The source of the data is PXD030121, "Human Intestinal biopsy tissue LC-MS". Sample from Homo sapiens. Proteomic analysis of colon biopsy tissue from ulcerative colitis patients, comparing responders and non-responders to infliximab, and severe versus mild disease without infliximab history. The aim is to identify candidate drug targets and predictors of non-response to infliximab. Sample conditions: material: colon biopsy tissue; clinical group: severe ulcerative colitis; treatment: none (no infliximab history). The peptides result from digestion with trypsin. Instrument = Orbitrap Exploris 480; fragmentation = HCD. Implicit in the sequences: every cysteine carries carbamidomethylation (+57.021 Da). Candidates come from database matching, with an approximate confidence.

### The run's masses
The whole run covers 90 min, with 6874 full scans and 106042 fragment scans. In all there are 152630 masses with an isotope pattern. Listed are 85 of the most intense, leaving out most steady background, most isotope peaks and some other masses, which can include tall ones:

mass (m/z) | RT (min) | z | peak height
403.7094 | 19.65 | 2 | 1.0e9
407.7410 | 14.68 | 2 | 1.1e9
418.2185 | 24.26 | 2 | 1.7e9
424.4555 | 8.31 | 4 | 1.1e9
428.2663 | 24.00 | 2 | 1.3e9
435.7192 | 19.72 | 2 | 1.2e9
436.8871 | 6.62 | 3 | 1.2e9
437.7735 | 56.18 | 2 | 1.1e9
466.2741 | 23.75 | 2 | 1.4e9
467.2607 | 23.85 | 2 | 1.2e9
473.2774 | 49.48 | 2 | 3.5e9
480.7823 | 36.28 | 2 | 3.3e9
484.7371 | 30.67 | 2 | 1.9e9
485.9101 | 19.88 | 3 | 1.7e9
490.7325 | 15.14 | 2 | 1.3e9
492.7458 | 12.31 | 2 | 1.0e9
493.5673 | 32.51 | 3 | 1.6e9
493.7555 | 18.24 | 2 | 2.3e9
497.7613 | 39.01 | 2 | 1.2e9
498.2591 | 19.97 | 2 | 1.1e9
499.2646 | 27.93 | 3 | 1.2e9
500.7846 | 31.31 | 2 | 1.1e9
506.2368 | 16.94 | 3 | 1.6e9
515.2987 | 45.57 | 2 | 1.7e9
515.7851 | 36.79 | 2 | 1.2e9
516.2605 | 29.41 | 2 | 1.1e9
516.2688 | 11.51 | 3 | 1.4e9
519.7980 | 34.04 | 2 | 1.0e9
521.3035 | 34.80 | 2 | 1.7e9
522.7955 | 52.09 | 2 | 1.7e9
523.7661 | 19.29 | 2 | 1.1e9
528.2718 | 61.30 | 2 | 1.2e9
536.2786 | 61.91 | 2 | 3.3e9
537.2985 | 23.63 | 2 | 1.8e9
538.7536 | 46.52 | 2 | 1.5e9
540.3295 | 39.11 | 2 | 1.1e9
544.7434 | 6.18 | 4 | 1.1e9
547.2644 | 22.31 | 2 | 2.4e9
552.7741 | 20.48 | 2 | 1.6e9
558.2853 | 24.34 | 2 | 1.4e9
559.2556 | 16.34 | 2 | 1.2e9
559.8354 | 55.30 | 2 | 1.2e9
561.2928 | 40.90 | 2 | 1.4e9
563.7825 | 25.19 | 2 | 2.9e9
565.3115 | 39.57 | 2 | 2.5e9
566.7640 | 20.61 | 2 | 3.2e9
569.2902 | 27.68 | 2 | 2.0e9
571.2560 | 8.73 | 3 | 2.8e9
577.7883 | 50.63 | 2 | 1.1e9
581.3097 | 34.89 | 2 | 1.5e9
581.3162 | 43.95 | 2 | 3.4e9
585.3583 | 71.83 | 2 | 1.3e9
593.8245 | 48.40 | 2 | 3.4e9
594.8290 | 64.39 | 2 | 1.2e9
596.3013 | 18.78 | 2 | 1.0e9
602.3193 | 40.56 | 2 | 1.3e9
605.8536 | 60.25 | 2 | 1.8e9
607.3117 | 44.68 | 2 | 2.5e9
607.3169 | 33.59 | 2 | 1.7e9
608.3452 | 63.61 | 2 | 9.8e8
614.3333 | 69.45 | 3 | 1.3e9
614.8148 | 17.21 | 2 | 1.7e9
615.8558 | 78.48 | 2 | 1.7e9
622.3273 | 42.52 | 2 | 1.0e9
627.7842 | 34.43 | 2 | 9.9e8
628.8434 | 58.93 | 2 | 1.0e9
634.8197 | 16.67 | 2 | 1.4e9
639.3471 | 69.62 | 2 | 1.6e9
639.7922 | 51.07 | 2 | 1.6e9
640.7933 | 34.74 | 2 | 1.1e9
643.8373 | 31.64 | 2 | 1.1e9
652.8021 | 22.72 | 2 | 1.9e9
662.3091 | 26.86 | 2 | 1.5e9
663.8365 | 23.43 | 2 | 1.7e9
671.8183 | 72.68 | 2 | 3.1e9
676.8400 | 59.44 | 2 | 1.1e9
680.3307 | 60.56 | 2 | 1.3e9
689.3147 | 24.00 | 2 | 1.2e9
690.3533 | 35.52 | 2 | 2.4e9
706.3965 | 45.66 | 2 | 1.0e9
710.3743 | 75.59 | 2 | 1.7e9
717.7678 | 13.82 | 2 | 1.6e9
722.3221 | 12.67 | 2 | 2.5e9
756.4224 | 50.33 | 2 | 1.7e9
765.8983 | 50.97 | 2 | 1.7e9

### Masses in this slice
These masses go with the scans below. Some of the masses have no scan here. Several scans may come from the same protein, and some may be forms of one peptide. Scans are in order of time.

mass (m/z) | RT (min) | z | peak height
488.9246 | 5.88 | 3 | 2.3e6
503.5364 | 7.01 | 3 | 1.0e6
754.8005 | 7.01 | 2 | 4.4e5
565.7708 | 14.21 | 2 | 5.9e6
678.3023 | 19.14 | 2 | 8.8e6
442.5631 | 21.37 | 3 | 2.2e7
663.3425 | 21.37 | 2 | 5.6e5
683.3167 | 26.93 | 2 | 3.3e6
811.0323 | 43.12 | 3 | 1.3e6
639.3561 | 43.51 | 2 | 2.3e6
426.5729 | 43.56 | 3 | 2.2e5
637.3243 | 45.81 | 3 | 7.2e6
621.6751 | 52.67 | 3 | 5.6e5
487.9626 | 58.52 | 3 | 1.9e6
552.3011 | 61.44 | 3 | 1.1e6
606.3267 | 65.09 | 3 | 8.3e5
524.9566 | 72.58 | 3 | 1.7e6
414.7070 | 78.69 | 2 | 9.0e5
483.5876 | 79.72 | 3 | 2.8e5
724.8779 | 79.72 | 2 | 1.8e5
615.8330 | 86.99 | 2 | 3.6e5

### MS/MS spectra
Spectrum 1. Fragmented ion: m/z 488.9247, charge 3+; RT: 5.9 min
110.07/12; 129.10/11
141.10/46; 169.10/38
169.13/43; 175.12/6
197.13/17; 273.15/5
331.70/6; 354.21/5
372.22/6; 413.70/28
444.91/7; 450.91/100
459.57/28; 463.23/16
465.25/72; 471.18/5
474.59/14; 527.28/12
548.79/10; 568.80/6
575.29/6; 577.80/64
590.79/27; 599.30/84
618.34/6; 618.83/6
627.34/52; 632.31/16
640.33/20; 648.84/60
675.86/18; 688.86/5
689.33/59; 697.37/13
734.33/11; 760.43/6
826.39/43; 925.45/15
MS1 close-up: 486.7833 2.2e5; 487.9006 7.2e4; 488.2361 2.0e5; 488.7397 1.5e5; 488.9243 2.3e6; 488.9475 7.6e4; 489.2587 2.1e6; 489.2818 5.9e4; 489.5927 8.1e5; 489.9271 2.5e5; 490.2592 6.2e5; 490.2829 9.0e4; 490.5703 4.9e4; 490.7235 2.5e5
Explained peaks:
- y1 +R, 175.12
- y6, 575.29
- y7 +G, 632.31
- y8 +G, 689.33
- y9 +H, 826.39
- y9++, 413.70
- y10 +V, 925.45
- y10++, 463.23
- y11++ +K(carb), 548.79
- y12++ +T, 599.30
- y13++ +V, 648.84
- y14++ +P, 697.37
- y14+++, 465.25
- b2 +AP, 169.10
- y12-NH3++, 590.79
- y13-NH3++, 640.33
- y14-NH3++, 688.86
- a2, 141.10
- int PV-CO, 169.13
- int PV, 197.13
- int TK(carb), 273.15
- int VTK(carb)-H2O, 354.21
- int VTK(carb), 372.22
- H immonium, 110.07
Sequence: APVTK(carb)VHGGSGGAQR (moderate)
From: Isoform 2 of PDZ and LIM domain protein 3 (PDLIM3, Q53GG5-2) (or a close relative), if the peptide is right

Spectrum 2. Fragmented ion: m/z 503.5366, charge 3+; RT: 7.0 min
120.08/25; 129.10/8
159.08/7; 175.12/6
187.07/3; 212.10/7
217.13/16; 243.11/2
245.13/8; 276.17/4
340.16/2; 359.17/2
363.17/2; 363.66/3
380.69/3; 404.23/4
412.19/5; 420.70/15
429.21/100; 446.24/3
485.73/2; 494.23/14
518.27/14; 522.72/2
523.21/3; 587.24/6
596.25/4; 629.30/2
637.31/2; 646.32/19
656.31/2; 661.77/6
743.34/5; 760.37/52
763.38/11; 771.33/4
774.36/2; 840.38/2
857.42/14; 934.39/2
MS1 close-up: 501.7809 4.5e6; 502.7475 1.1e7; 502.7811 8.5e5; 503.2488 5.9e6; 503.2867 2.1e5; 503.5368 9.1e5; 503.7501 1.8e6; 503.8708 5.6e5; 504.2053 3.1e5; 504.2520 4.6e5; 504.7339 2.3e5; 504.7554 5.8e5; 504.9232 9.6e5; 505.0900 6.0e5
Explained peaks:
- y1 +R, 175.12
- y5, 637.31
- y6 +H, 774.36
- y7 +C, 934.39
- y9++ +EQ, 596.25
- y10++ +M, 661.77
- b2 +DA, 187.07
- y8-NH3++, 523.21
- y9-H2O++, 587.24
- a2, 159.08
Sequence: DAMEQCHNYNAR (high)
From: Zinc finger protein ubi-d4 (DPF2, Q92785)
Probably mixed in: FPNQNQTR (2+), giving b2 245.13, y2 276.17, b3 359.17, y3 404.23, y4 518.27, y5 646.32, y6 760.37, y7 857.42

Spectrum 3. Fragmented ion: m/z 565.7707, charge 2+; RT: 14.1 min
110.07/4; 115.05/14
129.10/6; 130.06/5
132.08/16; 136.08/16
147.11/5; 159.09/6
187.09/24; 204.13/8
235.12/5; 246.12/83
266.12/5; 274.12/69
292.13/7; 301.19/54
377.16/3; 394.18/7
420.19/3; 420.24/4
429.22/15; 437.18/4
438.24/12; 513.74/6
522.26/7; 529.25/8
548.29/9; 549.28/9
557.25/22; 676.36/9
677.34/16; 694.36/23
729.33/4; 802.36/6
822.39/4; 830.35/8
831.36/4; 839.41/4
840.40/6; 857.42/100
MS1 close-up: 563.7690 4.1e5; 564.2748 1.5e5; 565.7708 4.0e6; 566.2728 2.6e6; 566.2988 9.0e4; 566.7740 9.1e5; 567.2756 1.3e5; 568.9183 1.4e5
Explained peaks:
- y1 +K, 147.11
- y2 +G, 204.13
- y3 +P, 301.19
- y4 +H, 438.24
- y6 +QQ, 694.36
- y7 +Y, 857.42
- y7++, 429.22
- y8++ +W, 522.26
- b2 +SW, 274.12
- b3 +Y, 437.18
- b6 +QQH, 830.35
- y1-H2O, 129.10
- y4-H2O, 420.24
- y5-NH3, 549.28
- y6-NH3, 677.34
- y7-NH3, 840.40
- y8-NH3++, 513.74
- a2, 246.12
- a6, 802.36
- int HP, 235.12
- int QH, 266.12
- int YQ, 292.13
- int QQH, 394.18
- int YQQ, 420.19
- int YQQH, 557.25
- H immonium, 110.07
- Y immonium, 136.08
- W immonium, 159.09
Sequence: SWYQQHPGK (very high)
From: Immunoglobulin lambda variable 2-11 (IGLV2-11, P01706) (or a close relative)

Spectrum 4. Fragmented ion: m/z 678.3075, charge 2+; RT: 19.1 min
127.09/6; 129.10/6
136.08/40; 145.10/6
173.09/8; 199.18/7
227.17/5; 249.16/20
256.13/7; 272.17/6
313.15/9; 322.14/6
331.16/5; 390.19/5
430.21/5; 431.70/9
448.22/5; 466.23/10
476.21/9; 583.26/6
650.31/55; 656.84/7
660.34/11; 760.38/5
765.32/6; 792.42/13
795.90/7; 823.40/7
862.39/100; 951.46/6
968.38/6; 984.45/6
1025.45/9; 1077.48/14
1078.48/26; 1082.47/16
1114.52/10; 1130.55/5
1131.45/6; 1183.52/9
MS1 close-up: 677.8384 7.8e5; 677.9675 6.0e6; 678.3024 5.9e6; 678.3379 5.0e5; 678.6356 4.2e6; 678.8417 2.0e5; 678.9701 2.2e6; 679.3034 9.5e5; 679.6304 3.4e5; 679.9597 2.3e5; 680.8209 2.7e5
Explained peaks:
- y4, 390.19
- y6 +PY, 650.31
- y8 +PD, 862.39
- y8++, 431.70
- y9 +Y, 1025.45
- y10 +G, 1082.47
- y11 +T, 1183.52
- b2 +AT, 173.09
- b4 +TG, 331.16
- y1-H2O, 129.10
- y11-H2O++, 583.26
- b3-H2O, 256.13
- b4-H2O, 313.15
- b5-H2O, 476.21
- a2, 145.10
- int TGY, 322.14
- Y immonium, 136.08
Sequence: ATTGYPDPYGGEK (very high)
From: Epiplakin (EPPK1, P58107)

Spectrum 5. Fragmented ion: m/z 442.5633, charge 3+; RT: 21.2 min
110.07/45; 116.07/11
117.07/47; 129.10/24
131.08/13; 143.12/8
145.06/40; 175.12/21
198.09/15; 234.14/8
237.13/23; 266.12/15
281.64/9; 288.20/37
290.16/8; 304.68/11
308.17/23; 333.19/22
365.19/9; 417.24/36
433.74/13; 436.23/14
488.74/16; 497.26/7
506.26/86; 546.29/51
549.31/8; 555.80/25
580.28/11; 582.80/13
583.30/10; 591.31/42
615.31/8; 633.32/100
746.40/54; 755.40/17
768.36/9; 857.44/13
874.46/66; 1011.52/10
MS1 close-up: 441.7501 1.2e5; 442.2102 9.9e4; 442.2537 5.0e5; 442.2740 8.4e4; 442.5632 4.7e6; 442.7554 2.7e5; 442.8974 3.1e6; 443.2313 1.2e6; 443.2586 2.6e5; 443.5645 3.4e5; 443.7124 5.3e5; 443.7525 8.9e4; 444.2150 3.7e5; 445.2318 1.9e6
Explained peaks:
- y1 +R, 175.12
- y2 +L, 288.20
- y3 +E, 417.24
- y4 +E, 546.29
- y5 +S, 633.32
- y6 +L, 746.40
- y7 +Q, 874.46
- y8 +H, 1011.52
- y8++, 506.26
- y9++ +V, 555.80
- y10++ +A, 591.31
- b2 +GS, 145.06
- b6, 580.28
- y5-H2O, 615.31
- y6-NH3++, 365.19
- y7-NH3, 857.44
- y8-H2O++, 497.26
- y10-NH3++, 582.80
- b3-H2O, 198.09
- b6-H2O++, 281.64
- a2, 117.07
- int VH, 237.13
- int HQ, 266.12
- int AVH, 308.17
- int AVHQ, 436.23
- H immonium, 110.07
Sequence: GSAVHQLSEELR (very high)
From: Epiplakin (EPPK1, P58107)

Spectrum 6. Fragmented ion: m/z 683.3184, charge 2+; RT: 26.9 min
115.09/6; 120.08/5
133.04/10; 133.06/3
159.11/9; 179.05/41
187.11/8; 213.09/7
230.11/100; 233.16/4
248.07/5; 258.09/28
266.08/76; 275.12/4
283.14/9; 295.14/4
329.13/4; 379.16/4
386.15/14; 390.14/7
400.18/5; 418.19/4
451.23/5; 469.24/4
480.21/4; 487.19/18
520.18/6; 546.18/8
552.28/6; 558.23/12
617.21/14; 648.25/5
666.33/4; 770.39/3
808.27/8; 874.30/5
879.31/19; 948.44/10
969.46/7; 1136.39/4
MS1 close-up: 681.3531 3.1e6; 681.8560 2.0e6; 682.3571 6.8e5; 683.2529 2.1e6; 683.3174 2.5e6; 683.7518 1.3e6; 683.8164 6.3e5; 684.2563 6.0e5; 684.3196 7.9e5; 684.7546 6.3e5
Explained peaks:
- y1 +C, 179.05
- y2 +S, 266.08
- y3 +I, 379.16
- y4 +T, 480.21
- y9, 948.44
- b2 +SV, 187.11
- b5 +SGS, 418.19
- y2-H2O, 248.07
- b5-H2O, 400.18
- b11-H2O, 969.46
- a2, 159.11
- int PGQ, 283.14
- int PGQSV, 469.24
- C(cam) immonium, 133.04
Sequence: SVSGSPGQSVTISC (high)
From: Immunoglobulin lambda variable 2-11 (IGLV2-11, P01706) (or a close relative)

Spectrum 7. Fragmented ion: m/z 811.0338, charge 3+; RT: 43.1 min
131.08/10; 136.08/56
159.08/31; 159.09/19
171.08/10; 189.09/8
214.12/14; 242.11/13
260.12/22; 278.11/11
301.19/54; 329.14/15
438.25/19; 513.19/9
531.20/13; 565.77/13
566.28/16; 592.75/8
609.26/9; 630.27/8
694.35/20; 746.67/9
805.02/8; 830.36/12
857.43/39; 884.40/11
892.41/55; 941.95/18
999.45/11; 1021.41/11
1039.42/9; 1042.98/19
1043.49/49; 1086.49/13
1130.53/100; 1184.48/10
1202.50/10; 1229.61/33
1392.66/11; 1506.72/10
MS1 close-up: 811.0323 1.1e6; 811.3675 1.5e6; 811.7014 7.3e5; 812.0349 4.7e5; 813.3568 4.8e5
Compared with scan 3, the neutral mass is about 1300.55 Da heavier. The peaks in common include scan 3's y3, y4, y6 and y7.
Explained peaks:
- y3 +PGK, 301.19
- y4 +H, 438.25
- y6 +QQ, 694.35
- y7 +Y, 857.43
- y8 +W, 1043.49
- y9 +S, 1130.53
- y9++, 565.77
- y10 +V, 1229.61
- y11 +Y, 1392.66
- y12 +N, 1506.72
- y15++ +GGY, 892.41
- y16++ +V, 941.95
- y17++ +D, 999.45
- y18++ +S, 1042.98
- y19++ +S, 1086.49
- b2 +TG, 159.08
- b3 +T, 260.12
- b11, 1039.42
- b12 +Y, 1202.50
- b3-H2O, 242.11
- b4-H2O, 329.14
- b6-H2O, 531.20
- b7-H2O, 630.27
- b11-H2O, 1021.41
- b12-H2O, 1184.48
- a2, 131.08
- prec-H2O+++, 805.02
- int TS-H2O, 171.08
- int TS, 189.09
- int VGG, 214.12
- int YN, 278.11
- Y immonium, 136.08
- W immonium, 159.09
Sequence: TGTSSDVGGYNYVSWYQQHPGK (very high)
From: Immunoglobulin lambda variable 2-11 (IGLV2-11, P01706) (or a close relative)

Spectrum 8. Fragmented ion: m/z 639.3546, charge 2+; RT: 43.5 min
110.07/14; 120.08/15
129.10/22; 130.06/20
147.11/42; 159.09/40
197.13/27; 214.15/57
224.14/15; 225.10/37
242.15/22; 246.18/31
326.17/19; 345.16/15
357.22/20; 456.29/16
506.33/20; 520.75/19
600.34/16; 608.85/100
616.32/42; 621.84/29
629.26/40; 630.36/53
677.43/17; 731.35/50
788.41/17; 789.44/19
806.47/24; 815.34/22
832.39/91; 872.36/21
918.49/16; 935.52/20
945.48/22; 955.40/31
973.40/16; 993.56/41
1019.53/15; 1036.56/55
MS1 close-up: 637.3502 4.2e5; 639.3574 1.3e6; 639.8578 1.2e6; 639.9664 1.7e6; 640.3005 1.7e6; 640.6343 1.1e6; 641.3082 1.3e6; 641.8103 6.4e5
Explained peaks:
- y1 +K, 147.11
- y2 +V, 246.18
- y4 +FI, 506.33
- y5 +K(carb), 677.43
- y6 +E, 806.47
- y7 +E, 935.52
- y8 +T, 1036.56
- b2 +QL, 242.15
- y1-H2O, 129.10
- y6-NH3, 789.44
- y7-NH3, 918.49
- y8-NH3, 1019.53
- b2-H2O, 224.14
- b3-NH3, 326.17
- a2, 214.15
- prec-H2O++, 630.36
- F immonium, 120.08
Sequence: QLTEEK(carb)FIVK (high)
From: 26S proteasome regulatory subunit 10B (PSMC6, P62333)

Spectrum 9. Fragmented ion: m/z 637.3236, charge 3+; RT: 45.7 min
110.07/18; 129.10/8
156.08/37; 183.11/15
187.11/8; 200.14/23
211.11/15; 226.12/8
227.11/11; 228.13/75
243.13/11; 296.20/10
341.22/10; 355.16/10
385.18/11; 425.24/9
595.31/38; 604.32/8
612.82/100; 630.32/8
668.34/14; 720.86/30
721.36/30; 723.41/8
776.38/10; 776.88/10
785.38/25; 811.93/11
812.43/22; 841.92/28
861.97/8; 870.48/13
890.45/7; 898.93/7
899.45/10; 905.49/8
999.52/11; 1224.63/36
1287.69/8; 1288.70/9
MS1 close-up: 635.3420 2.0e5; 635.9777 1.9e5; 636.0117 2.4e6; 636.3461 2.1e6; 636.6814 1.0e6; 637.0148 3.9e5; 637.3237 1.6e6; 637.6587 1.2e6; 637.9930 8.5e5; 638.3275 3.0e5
Explained peaks:
- y1 +H, 156.08
- y2 +A, 227.11
- y4 +GT, 385.18
- y6 +PI, 595.31
- y7 +K, 723.41
- y8 +F, 870.48
- y9 +E, 999.52
- y11 +PQ, 1224.63
- y11++, 612.82
- y13++ +SE, 720.86
- y14++ +E, 785.38
- y15++ +L, 841.92
- y16++ +N, 898.93
- b2 +IN, 228.13
- b3 +L, 341.22
- y12-H2O++, 668.34
- y14-H2O++, 776.38
- y14-NH3++, 776.88
- b2-NH3, 211.11
- a2, 200.14
- int PQ, 226.12
- int LE, 243.13
- int EPQ, 355.16
- int PQEFK, 630.32
- H immonium, 110.07
- y13++ iso1, 721.36
Sequence: INLESEPQEFKPIGTAH (very high)
From: Isoform 2 of PDZ and LIM domain protein 3 (PDLIM3, Q53GG5-2) (or a close relative)

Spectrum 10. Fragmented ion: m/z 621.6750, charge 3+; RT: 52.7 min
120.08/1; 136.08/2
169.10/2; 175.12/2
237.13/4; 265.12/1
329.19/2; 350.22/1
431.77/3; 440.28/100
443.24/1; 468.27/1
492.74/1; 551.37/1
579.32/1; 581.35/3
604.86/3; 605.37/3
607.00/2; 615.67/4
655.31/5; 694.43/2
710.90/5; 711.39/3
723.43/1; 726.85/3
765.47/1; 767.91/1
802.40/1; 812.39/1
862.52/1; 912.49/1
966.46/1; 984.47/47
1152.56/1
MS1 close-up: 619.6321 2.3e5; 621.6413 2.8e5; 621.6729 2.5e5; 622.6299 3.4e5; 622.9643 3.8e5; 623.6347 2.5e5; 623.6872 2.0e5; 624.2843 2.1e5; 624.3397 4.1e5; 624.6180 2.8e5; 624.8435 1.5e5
Explained peaks:
- y1 +R, 175.12
- y3 +PG, 329.19
- y8++, 440.28
- y11++ +TLD, 604.86
- y13++ +PD, 710.90
- b4, 443.24
- b6 +PD, 655.31
- b9 +TLD, 984.47
- b9++, 492.74
- b11 +PA, 1152.56
- b14++ +LLR, 767.91
- y4-NH3, 468.27
- y5-NH3, 581.35
- y6-NH3, 694.43
- y7-NH3, 765.47
- y8-NH3, 862.52
- y8-NH3++, 431.77
- b9-H2O, 966.46
- prec-H2O+++, 615.67
- int PA, 169.10
- int PALLR, 551.37
Sequence: ATNRPDTLDPALLRPGR (high)
From: 26S proteasome regulatory subunit 10B (PSMC6, P62333)

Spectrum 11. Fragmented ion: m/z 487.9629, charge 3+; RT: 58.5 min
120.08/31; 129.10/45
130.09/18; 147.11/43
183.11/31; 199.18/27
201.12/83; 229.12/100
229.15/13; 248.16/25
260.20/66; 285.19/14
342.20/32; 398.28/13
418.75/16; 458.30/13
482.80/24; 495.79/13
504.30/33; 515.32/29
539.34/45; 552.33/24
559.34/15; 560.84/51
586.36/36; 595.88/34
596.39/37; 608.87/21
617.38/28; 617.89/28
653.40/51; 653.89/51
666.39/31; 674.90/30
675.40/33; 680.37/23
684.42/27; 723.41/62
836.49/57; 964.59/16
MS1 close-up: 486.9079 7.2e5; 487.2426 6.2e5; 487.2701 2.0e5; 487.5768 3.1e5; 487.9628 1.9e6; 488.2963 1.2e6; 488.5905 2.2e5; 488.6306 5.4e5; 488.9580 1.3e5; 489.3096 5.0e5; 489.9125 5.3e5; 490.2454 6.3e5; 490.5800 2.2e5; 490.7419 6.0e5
Explained peaks:
- y1 +K, 147.11
- y2 +T, 248.16
- y4 +PI, 458.30
- y5 +G, 515.32
- y6 +A, 586.36
- y7 +H, 723.41
- y8 +I, 836.49
- y8++, 418.75
- y9++ +K(carb), 504.30
- y10++ +L, 560.84
- y11++ +I, 617.38
- y12++ +D, 674.90
- b2 +LD, 229.12
- b3 +I, 342.20
- y1-H2O, 129.10
- y1-NH3, 130.09
- y9-NH3++, 495.79
- y10-NH3++, 552.33
- y11-NH3++, 608.87
- y12-NH3++, 666.39
- a2, 201.12
- int LK(carb), 285.19
- int ILK(carb), 398.28
- y12++ iso1, 675.40
Sequence: LDILK(carb)IHAGPITK (high)
From: 26S proteasome regulatory subunit 10B (PSMC6, P62333)

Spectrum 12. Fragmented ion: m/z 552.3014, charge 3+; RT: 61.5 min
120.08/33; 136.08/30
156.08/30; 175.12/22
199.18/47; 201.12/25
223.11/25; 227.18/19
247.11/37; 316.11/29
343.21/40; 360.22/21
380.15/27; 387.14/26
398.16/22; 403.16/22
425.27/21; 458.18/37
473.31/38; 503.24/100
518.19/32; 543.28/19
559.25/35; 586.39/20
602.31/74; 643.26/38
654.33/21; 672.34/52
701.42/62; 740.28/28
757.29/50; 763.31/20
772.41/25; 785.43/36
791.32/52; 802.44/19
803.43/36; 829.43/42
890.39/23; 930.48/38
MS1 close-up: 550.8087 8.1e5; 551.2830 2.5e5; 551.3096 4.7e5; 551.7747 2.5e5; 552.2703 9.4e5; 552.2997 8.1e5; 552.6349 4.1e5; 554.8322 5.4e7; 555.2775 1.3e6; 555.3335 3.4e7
Explained peaks:
- y1 +R, 175.12
- y3 +PA, 343.21
- y4 +C, 503.24
- y5 +V, 602.31
- y7 +GL, 772.41
- y8 +G, 829.43
- y9 +T, 930.48
- b2 +LL, 227.18
- a2, 199.18
Sequence: LLDAQLATGGLVCPAR (very high)
From: Epiplakin (EPPK1, P58107)

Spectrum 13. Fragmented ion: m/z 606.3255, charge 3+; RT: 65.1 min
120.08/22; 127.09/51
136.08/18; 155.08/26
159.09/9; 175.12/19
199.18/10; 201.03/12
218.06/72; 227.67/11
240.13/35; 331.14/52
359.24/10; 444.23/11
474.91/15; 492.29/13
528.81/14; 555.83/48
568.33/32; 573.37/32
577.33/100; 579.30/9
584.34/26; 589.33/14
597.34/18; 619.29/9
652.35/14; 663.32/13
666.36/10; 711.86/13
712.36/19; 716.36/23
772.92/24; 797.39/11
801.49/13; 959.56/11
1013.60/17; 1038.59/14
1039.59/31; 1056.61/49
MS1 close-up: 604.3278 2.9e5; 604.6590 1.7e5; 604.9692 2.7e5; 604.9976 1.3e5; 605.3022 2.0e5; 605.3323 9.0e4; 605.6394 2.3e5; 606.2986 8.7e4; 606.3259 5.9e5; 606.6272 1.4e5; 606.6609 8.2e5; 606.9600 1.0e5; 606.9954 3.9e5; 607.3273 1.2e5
Explained peaks:
- y1 +R, 175.12
- y3 +LA, 359.24
- y5 +TL, 573.37
- y7 +GK(carb), 801.49
- y9 +GT, 959.56
- y10 +P, 1056.61
- y10++, 528.81
- y11++ +P, 577.33
- b2 +GC, 218.06
- b3 +L, 331.14
- b4 +L, 444.23
- y10-H2O, 1038.59
- y10-NH3, 1039.59
- y11-H2O++, 568.33
- y12-NH3++, 597.34
- int GP-CO, 127.09
- int GP, 155.08
- Y immonium, 136.08
Sequence: GCLLYGPPGTGK(carb)TLLAR (high)
From: 26S proteasome regulatory subunit 10B (PSMC6, P62333)

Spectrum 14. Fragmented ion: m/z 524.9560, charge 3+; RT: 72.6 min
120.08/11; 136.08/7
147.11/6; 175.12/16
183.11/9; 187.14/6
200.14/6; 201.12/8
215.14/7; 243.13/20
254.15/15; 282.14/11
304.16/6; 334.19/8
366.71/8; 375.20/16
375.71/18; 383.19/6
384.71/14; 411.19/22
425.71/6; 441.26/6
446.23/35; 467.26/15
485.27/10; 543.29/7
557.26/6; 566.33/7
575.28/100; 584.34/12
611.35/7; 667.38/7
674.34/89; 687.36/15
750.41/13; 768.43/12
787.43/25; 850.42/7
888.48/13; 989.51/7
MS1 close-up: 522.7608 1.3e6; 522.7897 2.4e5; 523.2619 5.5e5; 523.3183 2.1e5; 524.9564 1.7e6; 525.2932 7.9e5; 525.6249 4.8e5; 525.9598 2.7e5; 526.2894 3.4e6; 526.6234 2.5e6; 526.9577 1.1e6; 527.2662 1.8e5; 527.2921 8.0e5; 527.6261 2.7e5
Explained peaks:
- y1 +R, 175.12
- y2 +E, 304.16
- y3 +A, 375.20
- y4 +A, 446.23
- y5 +E, 575.28
- y6 +V, 674.34
- y7 +L, 787.43
- y8 +T, 888.48
- y9 +T, 989.51
- b5, 485.27
- b6 +V, 584.34
- y5-H2O, 557.26
- b5-H2O, 467.26
- b7-H2O, 667.38
- b8-H2O, 768.43
- a2, 200.14
- int VT-H2O, 183.11
- int TL-CO, 187.14
- int VT, 201.12
- int TL, 215.14
Sequence: QVVSAVTTLVEAAER (very high)
From: Epiplakin (EPPK1, P58107)

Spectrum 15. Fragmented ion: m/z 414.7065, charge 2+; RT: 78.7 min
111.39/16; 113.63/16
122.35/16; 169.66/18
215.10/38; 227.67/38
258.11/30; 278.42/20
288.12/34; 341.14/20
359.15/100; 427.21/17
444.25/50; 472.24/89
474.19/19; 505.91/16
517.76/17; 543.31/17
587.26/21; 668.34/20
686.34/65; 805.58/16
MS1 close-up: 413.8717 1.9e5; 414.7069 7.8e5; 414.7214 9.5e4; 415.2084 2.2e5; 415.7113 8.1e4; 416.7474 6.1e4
Explained peaks:
- b3 +SEA, 288.12
- b4 +A, 359.15
- b4-H2O, 341.14
Sequence: SEAAEPPK (moderate)
From: N-lysine methyltransferase KMT5A (KMT5A, Q9NQR1), if the peptide is right

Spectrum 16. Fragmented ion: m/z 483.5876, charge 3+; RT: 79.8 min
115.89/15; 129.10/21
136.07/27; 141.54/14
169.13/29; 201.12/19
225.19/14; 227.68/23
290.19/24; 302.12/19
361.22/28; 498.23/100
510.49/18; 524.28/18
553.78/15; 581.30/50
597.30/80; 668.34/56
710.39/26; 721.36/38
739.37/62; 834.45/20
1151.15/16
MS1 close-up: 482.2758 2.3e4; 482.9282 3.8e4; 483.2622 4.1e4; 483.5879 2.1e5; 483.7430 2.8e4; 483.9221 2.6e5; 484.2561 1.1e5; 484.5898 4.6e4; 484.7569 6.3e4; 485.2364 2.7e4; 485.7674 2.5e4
Explained peaks:
- y3 +VSR, 361.22
- y4 +Y, 524.28
- y5 +G, 581.30
- y6 +S, 668.34
- y7 +A, 739.37
- b4, 498.23
- b5 +V, 597.30
- b6 +L, 710.39
- y7-H2O, 721.36
- y8-H2O, 834.45
- a2, 169.13
- Y immonium, 136.07
Sequence: PVWDVLASGYVSR (very high)
From: Epiplakin (EPPK1, P58107)

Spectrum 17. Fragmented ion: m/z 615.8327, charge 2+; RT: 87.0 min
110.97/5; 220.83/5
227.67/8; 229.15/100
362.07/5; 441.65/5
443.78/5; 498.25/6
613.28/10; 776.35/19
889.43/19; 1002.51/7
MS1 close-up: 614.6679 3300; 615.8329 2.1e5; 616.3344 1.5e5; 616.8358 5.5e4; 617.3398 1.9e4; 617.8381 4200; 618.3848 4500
Explained peaks:
- y2 +PL, 229.15
- b6, 613.28
- b7 +Y, 776.35
- b8 +L, 889.43
- b9 +L, 1002.51
- int PETGL, 498.25
Sequence: DPETGLYLLPL (high)
From: Epiplakin (EPPK1, P58107)

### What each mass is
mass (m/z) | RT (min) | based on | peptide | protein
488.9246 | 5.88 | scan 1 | APVTK(carb)VHGGSGGAQR (uncertain) | PDLIM3 (or a close relative), if the peptide is right
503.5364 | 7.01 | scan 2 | DAMEQCHNYNAR | DPF2
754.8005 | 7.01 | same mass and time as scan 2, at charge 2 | DAMEQCHNYNAR | DPF2
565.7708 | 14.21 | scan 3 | SWYQQHPGK | IGLV2-11 (or a close relative)
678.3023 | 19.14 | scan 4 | ATTGYPDPYGGEK | EPPK1
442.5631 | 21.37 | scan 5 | GSAVHQLSEELR | EPPK1
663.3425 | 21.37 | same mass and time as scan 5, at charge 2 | GSAVHQLSEELR | EPPK1
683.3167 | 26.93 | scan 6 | SVSGSPGQSVTISC | IGLV2-11 (or a close relative)
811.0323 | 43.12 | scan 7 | TGTSSDVGGYNYVSWYQQHPGK | IGLV2-11 (or a close relative)
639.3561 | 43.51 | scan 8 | QLTEEK(carb)FIVK | PSMC6
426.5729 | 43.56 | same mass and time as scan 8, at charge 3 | QLTEEK(carb)FIVK | PSMC6
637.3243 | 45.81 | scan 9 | INLESEPQEFKPIGTAH | PDLIM3 (or a close relative)
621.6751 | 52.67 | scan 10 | ATNRPDTLDPALLRPGR | PSMC6
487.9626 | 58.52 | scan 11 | LDILK(carb)IHAGPITK | PSMC6
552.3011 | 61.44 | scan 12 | LLDAQLATGGLVCPAR | EPPK1
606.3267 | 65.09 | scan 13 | GCLLYGPPGTGK(carb)TLLAR | PSMC6
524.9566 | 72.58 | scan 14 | QVVSAVTTLVEAAER | EPPK1
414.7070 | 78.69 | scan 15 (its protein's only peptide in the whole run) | SEAAEPPK (uncertain) | KMT5A, if the peptide is right (rests on one peptide)
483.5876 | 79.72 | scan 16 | PVWDVLASGYVSR | EPPK1
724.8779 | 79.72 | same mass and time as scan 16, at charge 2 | PVWDVLASGYVSR | EPPK1
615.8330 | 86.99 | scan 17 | DPETGLYLLPL | EPPK1

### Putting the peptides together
- Scans 3, 6 and 7: 3 peptides of Immunoglobulin lambda variable 2-11 (IGLV2-11, P01706). These scans cover residues 28-63 of its 119 residues. Each could also come from a close relative.
- Scans 4, 5, 12, 14, 16 and 17: 6 peptides of Epiplakin (EPPK1, P58107). These scans cover residues 118-130, 394-409, 788-798, 1500-1514, 2421-2432 and 2535-2547 of its 5088 residues.
- Scans 8, 10, 11 and 13: 4 peptides of 26S proteasome regulatory subunit 10B (PSMC6, P62333). These scans cover residues 63-72, 169-185, 278-294 and 310-322 of its 389 residues.